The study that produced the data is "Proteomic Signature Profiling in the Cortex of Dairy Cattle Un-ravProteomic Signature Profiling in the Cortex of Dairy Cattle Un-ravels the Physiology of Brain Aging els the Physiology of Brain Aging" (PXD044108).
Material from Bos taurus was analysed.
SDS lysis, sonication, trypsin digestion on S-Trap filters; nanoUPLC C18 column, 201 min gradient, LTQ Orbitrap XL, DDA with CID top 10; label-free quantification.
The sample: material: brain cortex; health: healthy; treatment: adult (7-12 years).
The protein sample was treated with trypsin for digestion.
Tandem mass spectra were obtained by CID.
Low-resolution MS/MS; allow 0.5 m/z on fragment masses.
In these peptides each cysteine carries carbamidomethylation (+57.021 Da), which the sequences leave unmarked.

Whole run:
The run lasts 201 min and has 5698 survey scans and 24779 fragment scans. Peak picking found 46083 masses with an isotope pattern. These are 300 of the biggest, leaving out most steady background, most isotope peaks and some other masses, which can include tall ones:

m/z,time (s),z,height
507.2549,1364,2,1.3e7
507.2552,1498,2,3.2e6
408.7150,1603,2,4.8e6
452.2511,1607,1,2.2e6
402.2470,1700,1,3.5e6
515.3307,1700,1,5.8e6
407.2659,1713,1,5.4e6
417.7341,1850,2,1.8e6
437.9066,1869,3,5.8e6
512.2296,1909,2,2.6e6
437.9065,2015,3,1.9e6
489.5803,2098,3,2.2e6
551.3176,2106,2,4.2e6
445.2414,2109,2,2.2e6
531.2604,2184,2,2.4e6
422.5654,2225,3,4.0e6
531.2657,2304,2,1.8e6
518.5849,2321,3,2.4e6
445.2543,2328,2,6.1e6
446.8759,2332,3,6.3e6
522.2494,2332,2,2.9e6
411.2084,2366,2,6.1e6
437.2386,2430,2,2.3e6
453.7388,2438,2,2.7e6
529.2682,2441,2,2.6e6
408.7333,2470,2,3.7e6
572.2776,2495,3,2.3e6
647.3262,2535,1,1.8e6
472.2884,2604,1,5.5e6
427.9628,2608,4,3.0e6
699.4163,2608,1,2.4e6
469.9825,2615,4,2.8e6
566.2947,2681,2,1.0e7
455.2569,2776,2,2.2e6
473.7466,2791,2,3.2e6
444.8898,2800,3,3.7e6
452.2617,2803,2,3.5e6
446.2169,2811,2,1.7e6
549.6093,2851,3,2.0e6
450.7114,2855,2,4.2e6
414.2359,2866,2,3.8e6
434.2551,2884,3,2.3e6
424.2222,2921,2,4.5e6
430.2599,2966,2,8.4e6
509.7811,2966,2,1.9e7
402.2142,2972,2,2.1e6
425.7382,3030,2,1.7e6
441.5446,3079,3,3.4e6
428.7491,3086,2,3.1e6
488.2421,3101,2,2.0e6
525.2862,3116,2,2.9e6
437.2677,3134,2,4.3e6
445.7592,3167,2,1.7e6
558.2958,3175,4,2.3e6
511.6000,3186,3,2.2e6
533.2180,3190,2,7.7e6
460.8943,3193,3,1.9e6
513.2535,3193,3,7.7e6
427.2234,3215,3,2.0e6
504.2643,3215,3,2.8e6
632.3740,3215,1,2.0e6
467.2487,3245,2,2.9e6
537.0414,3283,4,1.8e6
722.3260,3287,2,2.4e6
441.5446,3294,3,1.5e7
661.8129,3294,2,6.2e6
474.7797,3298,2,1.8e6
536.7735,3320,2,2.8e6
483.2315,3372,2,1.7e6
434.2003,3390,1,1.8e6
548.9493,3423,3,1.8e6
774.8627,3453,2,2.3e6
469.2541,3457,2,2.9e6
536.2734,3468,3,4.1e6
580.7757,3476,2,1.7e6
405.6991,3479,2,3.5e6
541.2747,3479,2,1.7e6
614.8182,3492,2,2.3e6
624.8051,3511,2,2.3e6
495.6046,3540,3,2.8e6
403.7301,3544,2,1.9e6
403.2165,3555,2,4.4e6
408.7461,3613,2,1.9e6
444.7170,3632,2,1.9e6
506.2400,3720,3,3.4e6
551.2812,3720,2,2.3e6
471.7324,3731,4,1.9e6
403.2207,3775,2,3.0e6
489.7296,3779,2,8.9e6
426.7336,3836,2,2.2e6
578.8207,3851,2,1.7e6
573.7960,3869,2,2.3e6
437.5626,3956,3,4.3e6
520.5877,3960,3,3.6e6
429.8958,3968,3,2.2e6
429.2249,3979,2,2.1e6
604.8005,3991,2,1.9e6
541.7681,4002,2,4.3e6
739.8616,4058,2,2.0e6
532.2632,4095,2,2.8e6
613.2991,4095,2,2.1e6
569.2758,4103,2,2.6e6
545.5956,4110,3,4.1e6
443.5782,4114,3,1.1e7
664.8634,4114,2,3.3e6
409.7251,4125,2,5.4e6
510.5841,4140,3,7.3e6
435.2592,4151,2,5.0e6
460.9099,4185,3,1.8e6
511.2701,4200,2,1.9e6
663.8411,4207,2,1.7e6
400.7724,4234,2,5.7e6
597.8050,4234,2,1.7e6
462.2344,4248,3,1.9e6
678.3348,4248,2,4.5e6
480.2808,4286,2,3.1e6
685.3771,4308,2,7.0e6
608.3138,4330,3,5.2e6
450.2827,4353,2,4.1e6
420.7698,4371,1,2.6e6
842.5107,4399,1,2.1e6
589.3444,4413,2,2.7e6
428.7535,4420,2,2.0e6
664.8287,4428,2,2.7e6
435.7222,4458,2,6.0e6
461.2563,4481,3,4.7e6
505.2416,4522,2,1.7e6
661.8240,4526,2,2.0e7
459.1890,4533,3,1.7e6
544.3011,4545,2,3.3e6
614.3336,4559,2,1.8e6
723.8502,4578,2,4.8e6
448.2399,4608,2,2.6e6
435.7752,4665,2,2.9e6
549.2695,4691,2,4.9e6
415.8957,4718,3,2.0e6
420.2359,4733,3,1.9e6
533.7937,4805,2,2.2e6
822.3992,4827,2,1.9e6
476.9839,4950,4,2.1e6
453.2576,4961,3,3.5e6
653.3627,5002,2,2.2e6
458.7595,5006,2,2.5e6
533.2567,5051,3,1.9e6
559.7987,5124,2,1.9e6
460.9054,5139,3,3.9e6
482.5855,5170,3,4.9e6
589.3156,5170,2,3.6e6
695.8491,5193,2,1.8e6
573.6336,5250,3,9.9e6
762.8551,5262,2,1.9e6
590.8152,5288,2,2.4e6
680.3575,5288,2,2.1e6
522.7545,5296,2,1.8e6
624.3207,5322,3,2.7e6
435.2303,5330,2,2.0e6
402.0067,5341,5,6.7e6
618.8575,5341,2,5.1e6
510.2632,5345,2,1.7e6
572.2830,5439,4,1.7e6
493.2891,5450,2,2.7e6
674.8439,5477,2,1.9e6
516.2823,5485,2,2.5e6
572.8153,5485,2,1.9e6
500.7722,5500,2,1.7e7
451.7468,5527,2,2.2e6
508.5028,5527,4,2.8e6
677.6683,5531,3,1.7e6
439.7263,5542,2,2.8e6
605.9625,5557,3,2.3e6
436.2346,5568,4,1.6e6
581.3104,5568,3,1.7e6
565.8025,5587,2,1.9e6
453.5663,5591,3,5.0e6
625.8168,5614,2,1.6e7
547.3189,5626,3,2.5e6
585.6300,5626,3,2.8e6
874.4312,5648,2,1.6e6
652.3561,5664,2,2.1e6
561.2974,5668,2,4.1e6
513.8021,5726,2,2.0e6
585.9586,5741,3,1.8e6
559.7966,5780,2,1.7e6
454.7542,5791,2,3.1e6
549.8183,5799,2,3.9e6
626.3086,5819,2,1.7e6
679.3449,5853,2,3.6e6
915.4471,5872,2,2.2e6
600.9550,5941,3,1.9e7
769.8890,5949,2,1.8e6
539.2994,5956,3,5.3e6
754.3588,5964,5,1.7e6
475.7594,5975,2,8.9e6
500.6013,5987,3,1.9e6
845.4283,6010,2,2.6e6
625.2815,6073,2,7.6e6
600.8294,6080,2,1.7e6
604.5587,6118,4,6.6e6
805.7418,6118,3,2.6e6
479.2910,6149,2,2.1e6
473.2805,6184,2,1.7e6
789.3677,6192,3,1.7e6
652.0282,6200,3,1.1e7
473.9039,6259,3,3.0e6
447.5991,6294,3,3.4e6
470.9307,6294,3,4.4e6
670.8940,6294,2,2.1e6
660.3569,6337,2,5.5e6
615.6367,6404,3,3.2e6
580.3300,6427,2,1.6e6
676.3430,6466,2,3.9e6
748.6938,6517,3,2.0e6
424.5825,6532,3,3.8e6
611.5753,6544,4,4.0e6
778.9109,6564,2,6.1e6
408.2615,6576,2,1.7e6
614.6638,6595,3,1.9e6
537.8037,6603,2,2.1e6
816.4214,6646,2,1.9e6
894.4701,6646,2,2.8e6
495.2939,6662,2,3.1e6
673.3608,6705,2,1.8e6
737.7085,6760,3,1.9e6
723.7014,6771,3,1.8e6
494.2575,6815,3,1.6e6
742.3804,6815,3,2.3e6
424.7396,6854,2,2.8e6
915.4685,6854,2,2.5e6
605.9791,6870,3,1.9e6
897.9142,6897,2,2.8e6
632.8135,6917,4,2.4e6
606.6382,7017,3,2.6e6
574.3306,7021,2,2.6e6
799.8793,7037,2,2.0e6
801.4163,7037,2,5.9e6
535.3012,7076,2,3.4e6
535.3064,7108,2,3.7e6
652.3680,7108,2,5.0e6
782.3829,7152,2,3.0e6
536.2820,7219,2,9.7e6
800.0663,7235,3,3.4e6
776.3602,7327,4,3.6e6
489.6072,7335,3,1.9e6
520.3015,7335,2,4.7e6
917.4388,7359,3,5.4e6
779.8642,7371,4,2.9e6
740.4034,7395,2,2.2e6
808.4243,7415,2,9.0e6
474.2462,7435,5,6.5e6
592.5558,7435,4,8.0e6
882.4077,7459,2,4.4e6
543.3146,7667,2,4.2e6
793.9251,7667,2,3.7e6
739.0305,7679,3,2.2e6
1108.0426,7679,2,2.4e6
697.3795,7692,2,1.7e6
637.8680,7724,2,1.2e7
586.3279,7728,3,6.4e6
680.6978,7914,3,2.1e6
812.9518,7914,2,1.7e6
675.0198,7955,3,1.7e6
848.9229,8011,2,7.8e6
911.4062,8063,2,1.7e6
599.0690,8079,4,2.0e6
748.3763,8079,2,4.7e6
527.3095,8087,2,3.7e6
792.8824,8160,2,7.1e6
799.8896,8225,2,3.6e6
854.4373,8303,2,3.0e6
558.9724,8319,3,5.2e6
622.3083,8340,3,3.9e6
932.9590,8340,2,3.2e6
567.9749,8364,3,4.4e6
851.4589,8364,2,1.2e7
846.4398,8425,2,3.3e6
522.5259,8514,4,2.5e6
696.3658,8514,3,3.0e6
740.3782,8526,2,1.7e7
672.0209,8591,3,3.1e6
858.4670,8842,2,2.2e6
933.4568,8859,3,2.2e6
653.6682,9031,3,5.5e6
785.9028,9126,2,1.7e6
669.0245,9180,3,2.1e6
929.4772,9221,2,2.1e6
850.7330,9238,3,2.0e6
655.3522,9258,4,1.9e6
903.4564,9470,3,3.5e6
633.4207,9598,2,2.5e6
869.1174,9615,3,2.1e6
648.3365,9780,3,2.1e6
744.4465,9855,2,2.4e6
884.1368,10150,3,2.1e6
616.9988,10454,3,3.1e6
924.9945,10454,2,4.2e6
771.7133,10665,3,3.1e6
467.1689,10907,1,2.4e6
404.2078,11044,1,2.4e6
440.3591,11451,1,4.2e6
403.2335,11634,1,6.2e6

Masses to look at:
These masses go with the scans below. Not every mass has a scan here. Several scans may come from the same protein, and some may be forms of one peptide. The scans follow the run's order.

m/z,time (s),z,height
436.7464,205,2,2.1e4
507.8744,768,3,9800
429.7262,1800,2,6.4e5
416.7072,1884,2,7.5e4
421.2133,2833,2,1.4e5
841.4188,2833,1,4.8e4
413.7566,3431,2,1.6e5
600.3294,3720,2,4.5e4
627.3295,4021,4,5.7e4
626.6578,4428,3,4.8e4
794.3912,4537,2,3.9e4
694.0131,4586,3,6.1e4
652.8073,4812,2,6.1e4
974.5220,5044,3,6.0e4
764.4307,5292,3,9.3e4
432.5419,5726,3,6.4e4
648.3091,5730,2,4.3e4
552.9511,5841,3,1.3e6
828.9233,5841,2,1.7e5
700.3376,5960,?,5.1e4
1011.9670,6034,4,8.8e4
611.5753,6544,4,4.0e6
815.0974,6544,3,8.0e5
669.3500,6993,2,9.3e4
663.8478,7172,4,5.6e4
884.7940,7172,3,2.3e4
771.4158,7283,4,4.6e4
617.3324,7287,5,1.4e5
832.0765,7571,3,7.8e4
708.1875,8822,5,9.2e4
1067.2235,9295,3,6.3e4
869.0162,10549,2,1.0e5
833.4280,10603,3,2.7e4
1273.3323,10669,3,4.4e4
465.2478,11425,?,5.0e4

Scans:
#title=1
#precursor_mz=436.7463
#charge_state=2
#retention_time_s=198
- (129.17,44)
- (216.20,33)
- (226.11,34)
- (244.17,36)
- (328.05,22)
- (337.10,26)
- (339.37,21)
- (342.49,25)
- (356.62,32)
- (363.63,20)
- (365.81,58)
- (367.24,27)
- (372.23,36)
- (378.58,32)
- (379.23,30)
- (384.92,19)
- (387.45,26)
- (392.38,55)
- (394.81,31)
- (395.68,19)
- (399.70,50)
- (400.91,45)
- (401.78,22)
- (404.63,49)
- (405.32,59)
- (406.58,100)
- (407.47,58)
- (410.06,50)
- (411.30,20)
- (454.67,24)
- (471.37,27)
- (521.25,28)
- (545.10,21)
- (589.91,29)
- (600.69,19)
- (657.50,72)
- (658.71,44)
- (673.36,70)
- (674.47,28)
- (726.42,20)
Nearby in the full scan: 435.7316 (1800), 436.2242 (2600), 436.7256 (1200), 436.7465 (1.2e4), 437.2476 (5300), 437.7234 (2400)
Annotated peaks:
mz,ion
244.17,y2
372.23,y3
471.37,y4
726.42,b7
129.17,y1-H2O
226.11,y2-H2O
Assignment: QGTDVKPK - fair, 75%

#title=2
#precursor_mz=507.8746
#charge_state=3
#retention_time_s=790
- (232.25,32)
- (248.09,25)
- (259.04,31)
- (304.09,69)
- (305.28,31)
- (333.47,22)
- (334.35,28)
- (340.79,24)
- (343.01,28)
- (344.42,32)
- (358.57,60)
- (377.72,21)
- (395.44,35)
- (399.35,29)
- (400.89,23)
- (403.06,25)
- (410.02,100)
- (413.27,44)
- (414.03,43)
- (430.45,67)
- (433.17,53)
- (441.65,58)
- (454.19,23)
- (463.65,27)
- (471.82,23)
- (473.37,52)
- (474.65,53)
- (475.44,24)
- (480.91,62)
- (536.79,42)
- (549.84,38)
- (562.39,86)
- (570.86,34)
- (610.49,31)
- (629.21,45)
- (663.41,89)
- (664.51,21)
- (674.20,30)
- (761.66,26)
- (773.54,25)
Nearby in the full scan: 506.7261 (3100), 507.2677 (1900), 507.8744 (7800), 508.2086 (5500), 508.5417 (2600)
Annotated peaks:
mz,ion
304.09,y2
433.17,y3
562.39,y4
663.41,y5
629.21,y10++
344.42,b5++
430.45,b7++
480.91,b8++
674.20,b11++
248.09,b2-H2O
471.82,b8-H2O++
664.51,y5 iso1
Assignment: KHNM(+15.99)CGDTEEER - firm, 99%

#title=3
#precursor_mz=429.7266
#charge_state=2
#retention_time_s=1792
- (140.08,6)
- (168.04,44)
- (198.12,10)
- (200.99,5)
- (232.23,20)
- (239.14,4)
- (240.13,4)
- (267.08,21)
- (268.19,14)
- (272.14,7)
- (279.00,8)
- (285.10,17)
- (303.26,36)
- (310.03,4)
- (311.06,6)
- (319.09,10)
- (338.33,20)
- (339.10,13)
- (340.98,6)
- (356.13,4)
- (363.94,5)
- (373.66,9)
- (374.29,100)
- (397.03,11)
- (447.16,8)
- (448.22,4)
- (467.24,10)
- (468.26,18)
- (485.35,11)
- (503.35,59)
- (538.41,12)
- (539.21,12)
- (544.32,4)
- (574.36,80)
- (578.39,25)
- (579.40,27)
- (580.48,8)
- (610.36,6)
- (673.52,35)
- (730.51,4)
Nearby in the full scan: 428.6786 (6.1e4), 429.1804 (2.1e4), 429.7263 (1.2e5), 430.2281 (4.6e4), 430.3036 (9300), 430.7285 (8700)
Annotated peaks:
mz,ion
232.23,y2
303.26,y3
374.29,y4
503.35,y5
574.36,y6
673.52,y7
730.51,y8
485.35,b5
267.08,b3-H2O
338.33,b4-H2O
467.24,b5-H2O
468.26,b5-NH3
538.41,b6-H2O
610.36,b7-NH3
Assignment: QGVAEAAGR - firm, 99%

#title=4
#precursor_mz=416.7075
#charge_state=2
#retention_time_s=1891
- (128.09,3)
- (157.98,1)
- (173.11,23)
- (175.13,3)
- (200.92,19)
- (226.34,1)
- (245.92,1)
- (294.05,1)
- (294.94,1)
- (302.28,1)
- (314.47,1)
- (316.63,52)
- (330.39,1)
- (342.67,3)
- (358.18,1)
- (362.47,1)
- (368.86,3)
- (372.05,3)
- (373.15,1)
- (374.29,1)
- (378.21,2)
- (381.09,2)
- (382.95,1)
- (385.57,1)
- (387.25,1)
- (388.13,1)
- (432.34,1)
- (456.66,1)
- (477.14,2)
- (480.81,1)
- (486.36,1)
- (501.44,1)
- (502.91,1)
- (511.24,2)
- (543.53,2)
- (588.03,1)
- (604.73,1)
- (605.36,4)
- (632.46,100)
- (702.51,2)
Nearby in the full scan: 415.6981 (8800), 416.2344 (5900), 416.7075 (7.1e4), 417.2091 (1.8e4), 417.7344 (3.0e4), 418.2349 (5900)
Annotated peaks: -
Assignment: not identified

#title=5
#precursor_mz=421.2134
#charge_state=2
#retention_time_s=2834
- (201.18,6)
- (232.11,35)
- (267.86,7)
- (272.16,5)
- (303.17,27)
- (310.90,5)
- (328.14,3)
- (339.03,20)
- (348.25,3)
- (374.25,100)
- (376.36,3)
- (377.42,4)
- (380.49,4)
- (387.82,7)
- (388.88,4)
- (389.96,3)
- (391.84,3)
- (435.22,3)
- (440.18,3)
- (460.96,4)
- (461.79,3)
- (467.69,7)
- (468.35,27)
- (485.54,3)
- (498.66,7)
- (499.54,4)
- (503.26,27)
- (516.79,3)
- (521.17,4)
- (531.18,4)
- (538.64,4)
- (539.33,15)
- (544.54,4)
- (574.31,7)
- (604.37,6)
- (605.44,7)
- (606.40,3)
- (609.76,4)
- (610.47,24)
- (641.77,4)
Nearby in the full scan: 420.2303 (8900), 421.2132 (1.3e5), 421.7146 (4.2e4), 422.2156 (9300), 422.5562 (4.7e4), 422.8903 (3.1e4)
Relative to scan 3, the neutral mass is about 17.03 Da lighter. The peaks in common include that scan's y2, y3, y4, y5 and y6. Moved by the same mass: that scan's b5 to 468.35.
Annotated peaks:
mz,ion
232.11,y2
303.17,y3
374.25,y4
503.26,y5
574.31,y6
339.03,b4
468.35,b5
539.33,b6
610.47,b7
521.17,b6-H2O
Assignment: (-17.03)-QGVAEAAGR - firm, 99%

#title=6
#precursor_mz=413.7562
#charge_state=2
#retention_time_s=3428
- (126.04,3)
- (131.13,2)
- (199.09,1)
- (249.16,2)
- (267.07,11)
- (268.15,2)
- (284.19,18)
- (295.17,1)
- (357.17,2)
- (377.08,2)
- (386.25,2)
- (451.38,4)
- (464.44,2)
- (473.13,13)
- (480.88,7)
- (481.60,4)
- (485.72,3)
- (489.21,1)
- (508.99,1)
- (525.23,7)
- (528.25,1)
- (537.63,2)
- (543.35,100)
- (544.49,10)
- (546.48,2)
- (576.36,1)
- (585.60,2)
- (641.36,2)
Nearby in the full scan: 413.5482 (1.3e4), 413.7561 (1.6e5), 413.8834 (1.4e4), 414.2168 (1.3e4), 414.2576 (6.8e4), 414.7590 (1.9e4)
Annotated peaks:
mz,ion
543.35,y5
284.19,b2
525.23,y5-H2O
267.07,b2-NH3
544.49,y5 iso1
Assignment: (+42.01)-IKADPLK - speculative, 30%; else (+42.01)-LKADPLK - speculative, 30%; else IK(+42.01)ADPLK - speculative, 5%

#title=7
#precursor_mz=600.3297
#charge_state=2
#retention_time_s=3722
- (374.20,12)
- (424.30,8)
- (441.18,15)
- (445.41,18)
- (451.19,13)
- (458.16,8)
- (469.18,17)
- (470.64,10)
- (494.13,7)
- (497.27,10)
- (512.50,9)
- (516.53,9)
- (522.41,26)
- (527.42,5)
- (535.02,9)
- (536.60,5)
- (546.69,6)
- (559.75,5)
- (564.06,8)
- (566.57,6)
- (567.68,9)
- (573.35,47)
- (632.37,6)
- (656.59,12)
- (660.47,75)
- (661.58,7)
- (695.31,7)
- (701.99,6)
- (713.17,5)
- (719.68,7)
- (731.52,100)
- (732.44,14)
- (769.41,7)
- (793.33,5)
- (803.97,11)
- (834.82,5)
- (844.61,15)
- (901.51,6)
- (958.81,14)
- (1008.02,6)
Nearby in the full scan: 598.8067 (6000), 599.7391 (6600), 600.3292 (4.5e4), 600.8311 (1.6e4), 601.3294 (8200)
Annotated peaks:
mz,ion
374.20,y3
445.41,y4
516.53,y5
573.35,y6
660.47,y7
731.52,y8
844.61,y9
901.51,y10
958.81,y11
469.18,b6
535.02,y13-H2O++
522.41,b7-H2O
661.58,y7 iso1
732.44,y8 iso1
Assignment: LGAGGLASGAAAQR - firm, 99%

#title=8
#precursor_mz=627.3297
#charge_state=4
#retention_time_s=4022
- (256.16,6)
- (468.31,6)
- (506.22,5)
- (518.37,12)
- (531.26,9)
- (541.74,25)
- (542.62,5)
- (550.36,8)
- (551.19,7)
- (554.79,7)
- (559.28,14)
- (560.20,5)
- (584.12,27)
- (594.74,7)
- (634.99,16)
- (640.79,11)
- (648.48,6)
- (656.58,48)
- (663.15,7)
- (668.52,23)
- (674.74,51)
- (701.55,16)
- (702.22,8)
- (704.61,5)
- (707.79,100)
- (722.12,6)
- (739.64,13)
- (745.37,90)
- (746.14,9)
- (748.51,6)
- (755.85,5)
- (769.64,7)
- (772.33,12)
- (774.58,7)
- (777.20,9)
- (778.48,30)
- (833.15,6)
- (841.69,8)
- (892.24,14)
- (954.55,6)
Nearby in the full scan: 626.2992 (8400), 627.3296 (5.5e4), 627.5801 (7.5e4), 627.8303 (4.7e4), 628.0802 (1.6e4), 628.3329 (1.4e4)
Annotated peaks:
mz,ion
531.26,y4
668.52,y5
769.64,y6
550.36,y9++
656.58,y11++
777.20,y13++
518.37,y13+++
841.69,y14++
892.24,y15++
640.79,y16+++
674.74,y17+++
707.79,y18+++
745.37,y19+++
704.61,b13++
772.33,y20-H2O+++ or b21-H2O+++
778.48,y20+++ or b21+++
Assignment: SSVLVTHTELKPDQTTTHEVQR - firm, 99%

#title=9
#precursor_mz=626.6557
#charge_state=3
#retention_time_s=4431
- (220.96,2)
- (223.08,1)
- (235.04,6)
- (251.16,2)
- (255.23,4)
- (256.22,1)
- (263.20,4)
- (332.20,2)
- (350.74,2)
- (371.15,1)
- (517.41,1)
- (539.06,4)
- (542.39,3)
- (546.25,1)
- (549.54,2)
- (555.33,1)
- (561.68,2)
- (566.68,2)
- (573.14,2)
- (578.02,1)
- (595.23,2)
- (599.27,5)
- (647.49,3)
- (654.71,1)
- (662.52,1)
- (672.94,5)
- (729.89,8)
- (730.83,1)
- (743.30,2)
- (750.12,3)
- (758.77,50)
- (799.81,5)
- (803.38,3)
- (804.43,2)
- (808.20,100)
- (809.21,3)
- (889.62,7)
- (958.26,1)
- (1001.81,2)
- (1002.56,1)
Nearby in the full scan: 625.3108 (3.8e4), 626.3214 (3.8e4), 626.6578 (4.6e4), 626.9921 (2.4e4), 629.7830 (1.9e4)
Annotated peaks:
mz,ion
647.49,y5
672.94,y12++
729.89,y13++
758.77,y14++
808.20,y15++
539.06,y15+++
263.20,b2
Assignment: VYVGNLGNNGNKTELER picked at isotope +1 - fair, 80%; else VYVGN(+0.98)LGNNGNKTELER - speculative, 5%

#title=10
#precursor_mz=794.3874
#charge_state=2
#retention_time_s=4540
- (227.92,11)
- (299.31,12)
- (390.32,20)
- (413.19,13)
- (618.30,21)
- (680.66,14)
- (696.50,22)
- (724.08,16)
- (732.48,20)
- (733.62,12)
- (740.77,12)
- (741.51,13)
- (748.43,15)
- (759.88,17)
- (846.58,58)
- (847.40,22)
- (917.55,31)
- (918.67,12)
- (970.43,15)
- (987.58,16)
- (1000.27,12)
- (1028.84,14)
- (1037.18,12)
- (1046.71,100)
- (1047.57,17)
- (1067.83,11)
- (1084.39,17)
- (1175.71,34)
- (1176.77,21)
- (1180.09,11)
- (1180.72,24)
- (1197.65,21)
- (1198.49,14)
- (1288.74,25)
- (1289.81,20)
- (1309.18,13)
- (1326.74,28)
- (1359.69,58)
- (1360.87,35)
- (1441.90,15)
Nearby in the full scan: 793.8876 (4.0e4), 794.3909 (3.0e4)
Annotated peaks: -
Assignment: unassigned

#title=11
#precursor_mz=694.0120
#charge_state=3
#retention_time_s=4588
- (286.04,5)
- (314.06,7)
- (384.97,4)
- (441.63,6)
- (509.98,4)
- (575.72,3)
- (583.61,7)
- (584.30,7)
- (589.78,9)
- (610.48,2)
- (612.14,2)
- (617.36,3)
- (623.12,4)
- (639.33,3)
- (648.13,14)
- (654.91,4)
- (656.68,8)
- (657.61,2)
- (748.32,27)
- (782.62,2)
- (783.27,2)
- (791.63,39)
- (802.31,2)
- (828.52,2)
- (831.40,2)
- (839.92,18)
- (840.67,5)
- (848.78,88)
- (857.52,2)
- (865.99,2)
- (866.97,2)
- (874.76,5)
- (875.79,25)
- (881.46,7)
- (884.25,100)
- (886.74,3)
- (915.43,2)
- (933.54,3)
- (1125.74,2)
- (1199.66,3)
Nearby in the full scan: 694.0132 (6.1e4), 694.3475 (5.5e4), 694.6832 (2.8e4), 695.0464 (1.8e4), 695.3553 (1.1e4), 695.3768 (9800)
Annotated peaks:
mz,ion
881.46,y7
509.98,y8++
648.13,y10++
748.32,y12++
791.63,y13++
848.78,y14++
884.25,y15++
589.78,y15+++
933.54,y16++
314.06,b3
384.97,b4
915.43,b9
1199.66,b11
875.79,y15-NH3++
839.92,y14-NH3++ or y14-H2O++
Assignment: (+42.01)-GDVANSSIEFHPKPQQQR - firm, 99%

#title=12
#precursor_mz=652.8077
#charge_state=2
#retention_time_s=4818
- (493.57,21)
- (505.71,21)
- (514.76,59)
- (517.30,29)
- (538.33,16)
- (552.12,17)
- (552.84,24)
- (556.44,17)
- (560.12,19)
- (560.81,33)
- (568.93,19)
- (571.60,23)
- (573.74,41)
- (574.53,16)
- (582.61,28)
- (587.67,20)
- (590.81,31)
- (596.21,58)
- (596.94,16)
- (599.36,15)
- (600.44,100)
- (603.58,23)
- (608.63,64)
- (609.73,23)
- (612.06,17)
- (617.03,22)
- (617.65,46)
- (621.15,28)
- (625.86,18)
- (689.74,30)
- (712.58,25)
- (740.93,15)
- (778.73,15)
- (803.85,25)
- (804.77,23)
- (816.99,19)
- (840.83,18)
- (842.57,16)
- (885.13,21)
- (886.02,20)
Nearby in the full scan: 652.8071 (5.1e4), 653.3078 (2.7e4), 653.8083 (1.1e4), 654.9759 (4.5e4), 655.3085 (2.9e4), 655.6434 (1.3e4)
Annotated peaks: -
Assignment: no reliable match

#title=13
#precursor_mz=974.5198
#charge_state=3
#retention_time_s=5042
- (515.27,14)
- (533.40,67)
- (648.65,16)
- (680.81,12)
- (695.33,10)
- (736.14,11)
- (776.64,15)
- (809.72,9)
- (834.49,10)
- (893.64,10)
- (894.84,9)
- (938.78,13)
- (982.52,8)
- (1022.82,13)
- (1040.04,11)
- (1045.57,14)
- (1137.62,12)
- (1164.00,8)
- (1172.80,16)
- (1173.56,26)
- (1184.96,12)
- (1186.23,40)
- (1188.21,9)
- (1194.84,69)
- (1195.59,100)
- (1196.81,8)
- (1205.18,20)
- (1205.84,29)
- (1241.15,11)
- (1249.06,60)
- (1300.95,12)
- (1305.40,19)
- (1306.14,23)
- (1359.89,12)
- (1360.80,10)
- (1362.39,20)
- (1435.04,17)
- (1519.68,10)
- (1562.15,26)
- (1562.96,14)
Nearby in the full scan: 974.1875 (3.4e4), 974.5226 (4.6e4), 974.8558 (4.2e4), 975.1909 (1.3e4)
Annotated peaks:
mz,ion
533.40,y5
648.65,y6
776.64,y7
1205.84,y22++
1249.06,y23++
1362.39,y25++
893.64,b8
1562.15,b14
1195.59,b22++
736.14,y14-H2O++
1186.23,b22-H2O++
1306.14,y24++ or b12
1562.96,b14 iso1
Assignment: TPILSPQRPLTTQQPQ(+0.98)SGTLKDPDSSK - speculative, 30%; else TPILSPQRPLTTQ(+0.98)QPQSGTLKDPDSSK - speculative, 30%; else TPILSPQRPLTTQQ(+0.98)PQSGTLKDPDSSK - speculative, 10%; else TPILSPQ(+0.98)RPLTTQQPQSGTLKDPDSSK - speculative, 10%

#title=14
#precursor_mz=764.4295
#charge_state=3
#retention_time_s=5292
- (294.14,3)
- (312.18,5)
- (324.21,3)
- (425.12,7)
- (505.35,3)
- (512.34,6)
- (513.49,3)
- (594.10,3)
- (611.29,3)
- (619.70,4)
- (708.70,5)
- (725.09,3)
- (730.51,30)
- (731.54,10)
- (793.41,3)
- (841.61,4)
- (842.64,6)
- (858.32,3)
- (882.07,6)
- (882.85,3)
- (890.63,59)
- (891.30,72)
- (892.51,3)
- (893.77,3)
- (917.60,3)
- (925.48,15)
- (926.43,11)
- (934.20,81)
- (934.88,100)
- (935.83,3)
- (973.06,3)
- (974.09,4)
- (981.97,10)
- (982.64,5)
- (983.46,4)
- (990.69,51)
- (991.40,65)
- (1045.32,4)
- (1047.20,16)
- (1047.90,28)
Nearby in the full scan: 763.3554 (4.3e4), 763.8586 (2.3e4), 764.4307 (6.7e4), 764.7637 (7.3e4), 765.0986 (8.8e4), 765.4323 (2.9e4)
Annotated peaks:
mz,ion
505.35,y5
730.51,y7
890.63,y16++
934.20,y17++
1047.20,y19++
312.18,b3
425.12,b4
512.34,b5
294.14,b3-H2O
925.48,y17-NH3++ or y17-H2O++
981.97,y18-H2O++ or y18-NH3++
990.69,b9 or y18++
731.54,y7 iso1
Assignment: TPILSPQRPLTTQQPQSGTLK - firm, 99%

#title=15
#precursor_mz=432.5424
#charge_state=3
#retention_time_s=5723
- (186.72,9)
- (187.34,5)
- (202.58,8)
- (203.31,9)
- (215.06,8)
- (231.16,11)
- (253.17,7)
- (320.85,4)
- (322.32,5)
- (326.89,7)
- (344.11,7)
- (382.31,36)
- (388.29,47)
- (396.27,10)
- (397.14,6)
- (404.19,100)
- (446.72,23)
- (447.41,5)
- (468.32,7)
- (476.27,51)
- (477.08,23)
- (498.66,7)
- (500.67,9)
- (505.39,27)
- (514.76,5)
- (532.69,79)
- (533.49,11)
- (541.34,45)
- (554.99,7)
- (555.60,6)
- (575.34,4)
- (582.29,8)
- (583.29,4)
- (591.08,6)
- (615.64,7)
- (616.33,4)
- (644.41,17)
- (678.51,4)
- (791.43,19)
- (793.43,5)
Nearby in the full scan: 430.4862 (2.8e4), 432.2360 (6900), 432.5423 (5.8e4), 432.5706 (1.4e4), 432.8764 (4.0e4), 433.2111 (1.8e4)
Annotated peaks:
mz,ion
404.19,y3
202.58,y3++
505.39,y4
253.17,y4++
326.89,y5++
541.34,y8++
591.08,y9++
215.06,b2
644.41,b5
791.43,b6
396.27,b6++
446.72,b7++
575.34,b9++
582.29,y9-NH3++ or y9-H2O++
Assignment: DVKWDFTPCK - firm, 99%

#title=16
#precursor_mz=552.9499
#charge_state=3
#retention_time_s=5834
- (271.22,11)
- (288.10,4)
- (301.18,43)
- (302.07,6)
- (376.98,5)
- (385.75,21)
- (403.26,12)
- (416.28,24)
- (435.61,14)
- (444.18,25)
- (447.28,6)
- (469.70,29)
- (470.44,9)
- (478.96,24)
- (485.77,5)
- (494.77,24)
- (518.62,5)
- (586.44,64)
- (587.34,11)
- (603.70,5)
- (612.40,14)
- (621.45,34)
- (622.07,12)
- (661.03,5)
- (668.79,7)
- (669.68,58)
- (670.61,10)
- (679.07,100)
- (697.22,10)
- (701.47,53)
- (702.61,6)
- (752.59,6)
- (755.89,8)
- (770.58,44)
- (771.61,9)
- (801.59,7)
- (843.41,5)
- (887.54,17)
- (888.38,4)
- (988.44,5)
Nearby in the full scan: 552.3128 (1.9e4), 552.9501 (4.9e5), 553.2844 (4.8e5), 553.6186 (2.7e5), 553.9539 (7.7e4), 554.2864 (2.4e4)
Annotated peaks:
mz,ion
301.18,y3
416.28,y4
586.44,y6
701.47,y7
887.54,y8
444.18,y8++
988.44,y9
494.77,y9++
271.22,b2
770.58,b7
385.75,b7++
478.96,b8++
621.45,b11++
679.07,b12++
755.89,b14++
752.59,b7-H2O
376.98,b7-H2O++
612.40,b11-H2O++
587.34,y6 iso1
702.61,y7 iso1
771.61,b7 iso1
888.38,y8 iso1
Assignment: NRPTSITWDGLDPGK - firm, 99%

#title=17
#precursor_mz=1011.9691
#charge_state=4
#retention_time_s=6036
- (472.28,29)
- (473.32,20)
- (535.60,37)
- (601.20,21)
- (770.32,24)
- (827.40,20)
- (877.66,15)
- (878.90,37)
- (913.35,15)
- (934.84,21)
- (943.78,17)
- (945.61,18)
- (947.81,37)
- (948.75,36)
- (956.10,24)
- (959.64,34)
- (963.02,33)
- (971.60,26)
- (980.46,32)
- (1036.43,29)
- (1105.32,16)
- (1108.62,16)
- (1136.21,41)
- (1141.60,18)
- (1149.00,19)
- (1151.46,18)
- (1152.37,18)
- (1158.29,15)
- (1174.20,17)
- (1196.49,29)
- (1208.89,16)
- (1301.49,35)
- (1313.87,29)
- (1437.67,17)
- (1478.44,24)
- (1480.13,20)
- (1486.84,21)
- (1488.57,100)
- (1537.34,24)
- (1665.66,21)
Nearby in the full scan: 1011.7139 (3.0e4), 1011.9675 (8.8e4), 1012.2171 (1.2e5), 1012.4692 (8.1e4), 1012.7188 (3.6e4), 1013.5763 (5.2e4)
Annotated peaks:
mz,ion
472.28,y4
601.20,y5
535.60,y9++
980.46,y17++
1196.49,y21++
1158.29,y32+++
1141.60,b11
770.32,b15++
827.40,b16++
877.66,b17++
1136.21,b22++
1437.67,b27++
1488.57,b28++
1665.66,b31++
1486.84,y27-H2O++
Assignment: ETEVIKGPAESPDEGITTTEGEGECEQTPEELEPVEK picked at isotope +1 - good, 90%

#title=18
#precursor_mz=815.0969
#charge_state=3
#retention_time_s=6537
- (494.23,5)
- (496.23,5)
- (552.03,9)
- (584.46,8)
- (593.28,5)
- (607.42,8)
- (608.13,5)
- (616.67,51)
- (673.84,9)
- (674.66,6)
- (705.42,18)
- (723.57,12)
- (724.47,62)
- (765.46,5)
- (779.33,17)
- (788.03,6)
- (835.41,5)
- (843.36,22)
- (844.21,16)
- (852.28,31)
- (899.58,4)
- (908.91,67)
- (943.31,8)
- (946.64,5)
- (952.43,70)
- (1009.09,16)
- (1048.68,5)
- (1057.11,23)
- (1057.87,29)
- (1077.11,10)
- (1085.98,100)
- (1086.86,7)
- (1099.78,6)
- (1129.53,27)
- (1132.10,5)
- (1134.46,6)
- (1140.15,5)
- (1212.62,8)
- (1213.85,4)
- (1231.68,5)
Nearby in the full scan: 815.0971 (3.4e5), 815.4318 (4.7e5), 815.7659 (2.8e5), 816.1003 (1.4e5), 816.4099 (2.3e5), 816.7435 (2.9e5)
Annotated peaks:
mz,ion
584.46,y5
946.64,y8
552.03,y9++
1231.68,y10
616.67,y10++
673.84,y11++
723.57,y12++
788.03,y13++
852.28,y14++
908.91,y15++
952.43,y16++
1057.11,y18++
705.42,y18+++
1085.98,y19++
724.47,y19+++
1129.53,y20++
1212.62,b11
1099.78,b19++
899.58,y15-H2O++
1140.15,b20-H2O++
779.33,y13-H2O++ or y13-NH3++
843.36,y14-H2O++ or y14-NH3++
943.31,y16-H2O++ or y16-NH3++
Assignment: WSGPLSLQEVDERPQHPLQVK - firm, 99%

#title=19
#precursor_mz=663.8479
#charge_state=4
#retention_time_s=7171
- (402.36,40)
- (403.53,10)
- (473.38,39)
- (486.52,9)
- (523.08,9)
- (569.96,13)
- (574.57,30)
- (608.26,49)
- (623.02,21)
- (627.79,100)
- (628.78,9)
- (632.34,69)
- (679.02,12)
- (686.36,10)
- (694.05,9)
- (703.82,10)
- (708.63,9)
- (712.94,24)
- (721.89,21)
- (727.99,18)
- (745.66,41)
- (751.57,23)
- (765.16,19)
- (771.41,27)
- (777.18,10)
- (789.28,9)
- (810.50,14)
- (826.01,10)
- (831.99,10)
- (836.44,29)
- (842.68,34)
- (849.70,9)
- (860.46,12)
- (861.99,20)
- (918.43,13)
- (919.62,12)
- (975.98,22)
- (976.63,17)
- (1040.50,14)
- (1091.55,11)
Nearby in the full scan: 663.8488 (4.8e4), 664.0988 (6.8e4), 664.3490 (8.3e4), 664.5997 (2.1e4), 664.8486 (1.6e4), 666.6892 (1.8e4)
Annotated peaks:
mz,ion
402.36,y3
473.38,y4
574.57,y5
918.43,b17++
975.98,b18++
1040.50,b19++
694.05,b19+++
686.36,y6-NH3
403.53,y3 iso1
Assignment: AGPVQVLVVKDDHSFELDETALNR - good, 90%

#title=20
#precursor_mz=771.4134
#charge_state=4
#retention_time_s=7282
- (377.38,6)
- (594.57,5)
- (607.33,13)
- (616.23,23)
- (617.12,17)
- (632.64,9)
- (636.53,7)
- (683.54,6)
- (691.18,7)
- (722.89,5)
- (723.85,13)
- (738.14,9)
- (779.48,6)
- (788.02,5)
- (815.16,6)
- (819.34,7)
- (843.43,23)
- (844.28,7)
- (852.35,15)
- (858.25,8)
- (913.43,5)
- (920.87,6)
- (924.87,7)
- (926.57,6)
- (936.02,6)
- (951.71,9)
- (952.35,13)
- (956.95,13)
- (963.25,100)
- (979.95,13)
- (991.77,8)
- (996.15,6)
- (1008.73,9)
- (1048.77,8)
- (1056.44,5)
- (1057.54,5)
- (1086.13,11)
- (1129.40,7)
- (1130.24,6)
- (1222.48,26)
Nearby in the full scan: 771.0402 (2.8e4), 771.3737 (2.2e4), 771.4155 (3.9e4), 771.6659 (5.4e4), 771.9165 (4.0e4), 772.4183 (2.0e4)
Against scan 18, this peptide measures about 639.36 Da heavier. The peaks in common include that scan's y10++, y13++ and y20++.
Annotated peaks:
mz,ion
616.23,y10++
788.02,y13++
1008.73,y17++
1129.40,y20++
1222.48,y21++
815.16,y21+++
963.25,y25+++
996.15,y26+++
913.43,b8
691.18,b13++
819.34,b15++
926.57,b17++
979.95,b26+++
843.43,y14-NH3++ or y14-H2O++
952.35,y16++ or b9-H2O
Assignment: PVDLSKWSGPLSLQEVDERPQHPLQVK - firm, 99%

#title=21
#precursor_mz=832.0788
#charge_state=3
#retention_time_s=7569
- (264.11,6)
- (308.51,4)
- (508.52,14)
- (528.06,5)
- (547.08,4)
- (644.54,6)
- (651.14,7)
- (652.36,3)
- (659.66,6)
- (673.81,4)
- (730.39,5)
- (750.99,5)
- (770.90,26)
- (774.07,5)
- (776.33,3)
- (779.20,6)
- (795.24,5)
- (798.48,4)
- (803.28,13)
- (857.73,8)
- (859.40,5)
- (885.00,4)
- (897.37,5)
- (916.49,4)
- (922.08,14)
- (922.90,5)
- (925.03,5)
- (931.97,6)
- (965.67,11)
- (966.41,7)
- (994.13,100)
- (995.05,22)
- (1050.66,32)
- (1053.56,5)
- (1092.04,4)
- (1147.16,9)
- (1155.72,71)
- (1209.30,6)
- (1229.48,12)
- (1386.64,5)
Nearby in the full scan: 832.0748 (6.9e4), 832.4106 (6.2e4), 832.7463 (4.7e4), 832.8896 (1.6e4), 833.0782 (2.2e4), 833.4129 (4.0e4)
Annotated peaks:
mz,ion
916.49,y9
857.73,y16++
922.08,y17++
965.67,y18++
994.13,y19++
1050.66,y20++
1155.72,y22++
770.90,y22+++
803.28,y23+++
508.52,b5
264.11,b3-H2O
Assignment: SPPLIGSESAYESFLSADDKAPGR - good, 90%

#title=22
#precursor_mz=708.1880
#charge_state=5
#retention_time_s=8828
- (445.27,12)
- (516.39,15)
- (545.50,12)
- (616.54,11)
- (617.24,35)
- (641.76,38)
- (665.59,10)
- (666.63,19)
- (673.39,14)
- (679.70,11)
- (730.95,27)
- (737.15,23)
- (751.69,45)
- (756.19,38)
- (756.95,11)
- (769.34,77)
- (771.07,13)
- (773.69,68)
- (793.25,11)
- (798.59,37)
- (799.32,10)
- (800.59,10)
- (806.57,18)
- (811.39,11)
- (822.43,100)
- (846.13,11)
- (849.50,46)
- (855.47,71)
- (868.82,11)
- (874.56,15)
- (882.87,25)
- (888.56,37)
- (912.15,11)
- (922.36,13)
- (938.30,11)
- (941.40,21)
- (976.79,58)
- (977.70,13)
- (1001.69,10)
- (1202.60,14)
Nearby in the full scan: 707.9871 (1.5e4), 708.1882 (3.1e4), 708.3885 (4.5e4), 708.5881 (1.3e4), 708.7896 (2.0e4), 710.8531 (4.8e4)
Annotated peaks:
mz,ion
445.27,y4
516.39,y5
617.24,y6
773.69,y8
874.56,y9
769.34,b15++
798.59,b23+++
855.47,b25+++
938.30,b18-H2O++
665.59,y14++ or b19+++
822.43,y17++ or b24+++
888.56,b26+++ or b17-H2O++
Assignment: EGVVHGVTTVAEKTKEQVTNVGEAVVTGVTAVAQK picked at isotope +1 - good, 85%

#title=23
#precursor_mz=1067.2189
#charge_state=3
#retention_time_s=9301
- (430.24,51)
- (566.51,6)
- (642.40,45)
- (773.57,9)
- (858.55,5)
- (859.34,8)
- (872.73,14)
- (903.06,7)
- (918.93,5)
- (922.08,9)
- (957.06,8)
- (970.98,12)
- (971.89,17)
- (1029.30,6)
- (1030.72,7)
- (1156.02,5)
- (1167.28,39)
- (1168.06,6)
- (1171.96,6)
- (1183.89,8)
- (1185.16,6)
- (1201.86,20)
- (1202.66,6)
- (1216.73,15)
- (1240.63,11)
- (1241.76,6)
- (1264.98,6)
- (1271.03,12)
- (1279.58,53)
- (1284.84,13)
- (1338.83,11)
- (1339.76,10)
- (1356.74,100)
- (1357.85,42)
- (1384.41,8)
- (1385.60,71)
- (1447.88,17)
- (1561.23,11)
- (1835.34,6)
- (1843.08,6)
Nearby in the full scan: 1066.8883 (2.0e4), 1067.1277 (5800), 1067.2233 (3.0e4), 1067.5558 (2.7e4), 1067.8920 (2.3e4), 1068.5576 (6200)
Annotated peaks:
mz,ion
430.24,y4
642.40,y6
858.55,y8
1183.89,y11
1284.84,y12
1447.88,y13
1561.23,y14
1843.08,y17
922.08,y17++
1029.30,y28+++
1171.96,b21++
1279.58,b23++
1385.60,b25++
1356.74,y25-H2O++
1271.03,b23-H2O++
Assignment: N(+0.98)RPTSITWDGLDPGKLYTLVLTDPDAPSR - fair, 65%; else NRPTSITWDGLDPGKLYTLVLTDPDAPSR picked at isotope +1 - speculative, 10%

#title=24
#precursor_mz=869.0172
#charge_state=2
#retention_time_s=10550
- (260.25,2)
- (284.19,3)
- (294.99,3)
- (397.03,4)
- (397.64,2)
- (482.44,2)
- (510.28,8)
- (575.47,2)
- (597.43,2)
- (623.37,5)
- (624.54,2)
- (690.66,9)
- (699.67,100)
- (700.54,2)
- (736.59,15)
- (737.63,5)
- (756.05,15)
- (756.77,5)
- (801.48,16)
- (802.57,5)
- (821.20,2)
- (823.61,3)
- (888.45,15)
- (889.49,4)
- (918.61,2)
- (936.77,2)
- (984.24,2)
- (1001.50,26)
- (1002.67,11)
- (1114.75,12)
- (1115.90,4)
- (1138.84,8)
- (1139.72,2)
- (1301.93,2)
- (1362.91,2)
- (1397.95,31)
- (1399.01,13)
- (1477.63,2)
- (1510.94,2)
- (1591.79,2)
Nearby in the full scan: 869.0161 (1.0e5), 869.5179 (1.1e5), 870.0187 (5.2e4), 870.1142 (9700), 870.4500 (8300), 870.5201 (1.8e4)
Annotated peaks:
mz,ion
260.25,y2
575.47,y5
801.48,y7
888.45,y8
1001.50,y9
1114.75,y10
1397.95,y12
699.67,y12++
1510.94,y13
756.05,y13++
623.37,b5
736.59,b6
936.77,b8
1362.91,b12
690.66,y12-H2O++
918.61,b8-H2O
624.54,b5 iso1
737.63,b6 iso1
802.57,y7 iso1
889.49,y8 iso1
1002.67,y9 iso1
1115.90,y10 iso1
1399.01,y12 iso1
Assignment: ILIPWLLSPESLDIK - firm, 99%

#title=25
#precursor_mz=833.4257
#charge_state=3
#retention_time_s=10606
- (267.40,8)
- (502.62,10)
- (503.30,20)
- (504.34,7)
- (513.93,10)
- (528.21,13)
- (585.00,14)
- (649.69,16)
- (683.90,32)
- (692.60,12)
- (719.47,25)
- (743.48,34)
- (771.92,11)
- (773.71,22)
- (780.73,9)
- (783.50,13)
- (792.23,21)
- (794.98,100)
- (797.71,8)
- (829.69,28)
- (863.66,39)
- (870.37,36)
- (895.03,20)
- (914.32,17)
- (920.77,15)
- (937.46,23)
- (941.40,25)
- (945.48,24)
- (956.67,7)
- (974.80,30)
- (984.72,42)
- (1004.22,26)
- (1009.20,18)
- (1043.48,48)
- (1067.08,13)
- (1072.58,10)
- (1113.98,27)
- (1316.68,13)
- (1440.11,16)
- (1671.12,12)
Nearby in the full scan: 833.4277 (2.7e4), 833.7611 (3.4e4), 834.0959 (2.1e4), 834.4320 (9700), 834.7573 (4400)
Annotated peaks: -
Assignment: not identified

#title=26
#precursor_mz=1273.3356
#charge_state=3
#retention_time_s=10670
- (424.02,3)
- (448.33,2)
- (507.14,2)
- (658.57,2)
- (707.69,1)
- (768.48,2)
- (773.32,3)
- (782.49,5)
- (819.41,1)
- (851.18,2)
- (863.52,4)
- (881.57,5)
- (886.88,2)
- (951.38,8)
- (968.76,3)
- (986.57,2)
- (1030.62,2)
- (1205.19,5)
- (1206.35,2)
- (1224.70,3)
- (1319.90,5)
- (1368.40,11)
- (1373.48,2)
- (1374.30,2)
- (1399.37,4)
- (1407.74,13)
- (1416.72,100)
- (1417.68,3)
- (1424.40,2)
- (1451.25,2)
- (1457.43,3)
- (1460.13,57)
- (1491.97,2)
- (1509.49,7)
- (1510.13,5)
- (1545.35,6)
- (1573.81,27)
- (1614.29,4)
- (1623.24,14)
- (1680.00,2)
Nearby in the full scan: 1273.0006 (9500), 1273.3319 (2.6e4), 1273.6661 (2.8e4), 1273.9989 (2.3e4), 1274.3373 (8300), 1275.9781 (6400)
Annotated peaks:
mz,ion
1205.19,y22++
1319.90,y25++
1368.40,y26++
1416.72,y27++
1460.13,y28++
1510.13,y29++
1545.35,y30++
1573.81,y31++
1623.24,y32++
986.57,b11
1407.74,y27-H2O++
1451.25,y28-H2O++
1614.29,y32-H2O++
782.49,b9-H2O
881.57,b10-H2O
Assignment: EGSVSIVGAVSPPGGDFSDPVTSATLGIVQ(+0.98)VFWGLDKK - fair, 65%

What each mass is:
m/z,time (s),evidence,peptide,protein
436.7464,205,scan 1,QGTDVKPK (uncertain),"MAP1B, if the peptide is right"
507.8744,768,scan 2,KHNM(+15.99)CGDTEEER,GSTM3
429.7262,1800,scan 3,QGVAEAAGR,SNCA
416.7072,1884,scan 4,not assigned,-
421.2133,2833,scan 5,(-17.03)-QGVAEAAGR,SNCA
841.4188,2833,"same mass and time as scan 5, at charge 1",(-17.03)-QGVAEAAGR,SNCA
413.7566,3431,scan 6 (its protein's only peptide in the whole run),(+42.01)-IKADPLK (only a guess),"CD74, if the peptide is right (rests on one peptide)"
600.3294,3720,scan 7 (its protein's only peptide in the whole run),LGAGGLASGAAAQR,PRRT1 (rests on one peptide)
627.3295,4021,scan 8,SSVLVTHTELKPDQTTTHEVQR,DMXL2
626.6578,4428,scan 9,VYVGNLGNNGNKTELER picked at isotope +1 (uncertain),SRSF3
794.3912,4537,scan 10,not assigned,-
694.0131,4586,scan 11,(+42.01)-GDVANSSIEFHPKPQQQR,ATP2B3
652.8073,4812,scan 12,not assigned,-
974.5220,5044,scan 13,TPILSPQRPLTTQQPQ(+0.98)SGTLKDPDSSK (only a guess),"SYN2, if the peptide is right"
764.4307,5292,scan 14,TPILSPQRPLTTQQPQSGTLK,SYN2
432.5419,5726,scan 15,DVKWDFTPCK,ATP6V1A
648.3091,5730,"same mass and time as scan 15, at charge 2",DVKWDFTPCK,ATP6V1A
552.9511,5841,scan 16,NRPTSITWDGLDPGK,PEBP1
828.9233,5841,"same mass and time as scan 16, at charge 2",NRPTSITWDGLDPGK,PEBP1
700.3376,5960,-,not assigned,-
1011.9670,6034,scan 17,ETEVIKGPAESPDEGITTTEGEGECEQTPEELEPVEK picked at isotope +1,MAP1B
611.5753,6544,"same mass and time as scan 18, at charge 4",WSGPLSLQEVDERPQHPLQVK,PEBP1
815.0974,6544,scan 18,WSGPLSLQEVDERPQHPLQVK,PEBP1
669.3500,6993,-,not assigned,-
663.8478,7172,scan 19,AGPVQVLVVKDDHSFELDETALNR,ATL1
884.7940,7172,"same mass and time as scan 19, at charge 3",AGPVQVLVVKDDHSFELDETALNR,ATL1
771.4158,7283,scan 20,PVDLSKWSGPLSLQEVDERPQHPLQVK,PEBP1
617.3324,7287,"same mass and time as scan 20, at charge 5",PVDLSKWSGPLSLQEVDERPQHPLQVK,PEBP1
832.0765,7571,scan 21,SPPLIGSESAYESFLSADDKAPGR,MAP1B
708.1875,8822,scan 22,EGVVHGVTTVAEKTKEQVTNVGEAVVTGVTAVAQK picked at isotope +1,SNCA
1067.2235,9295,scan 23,N(+0.98)RPTSITWDGLDPGKLYTLVLTDPDAPSR (uncertain),"PEBP1, if the peptide is right"
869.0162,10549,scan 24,ILIPWLLSPESLDIK,ATL1
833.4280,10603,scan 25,not assigned,-
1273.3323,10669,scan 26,EGSVSIVGAVSPPGGDFSDPVTSATLGIVQ(+0.98)VFWGLDKK (uncertain),"ATP6V1A, if the peptide is right"
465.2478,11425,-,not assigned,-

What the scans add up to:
- Scans 3, 5 and 22: 2 peptides of Alpha-synuclein (SNCA, Q3T0G8). These scans cover residues 24-32 and 46-80 of its 140 residues.
- Scans 16, 18 and 20: 3 peptides of Phosphatidylethanolamine-binding protein 1 (PEBP1, P13696). These scans cover residues 2-28 and 48-62 of its 187 residues. Scan 23 may belong here too.
- Scans 17 and 21: 2 peptides of Microtubule associated protein 1B (MAP1B, A0A3Q1MTY6). These scans cover residues 878-914 and 1394-1417 of its 2463 residues. Scan 1 may belong here too.
- Scans 19 and 24: 2 peptides of Atlastin-1 (ATL1, Q58D72). These scans cover residues 32-55 and 299-313 of its 558 residues.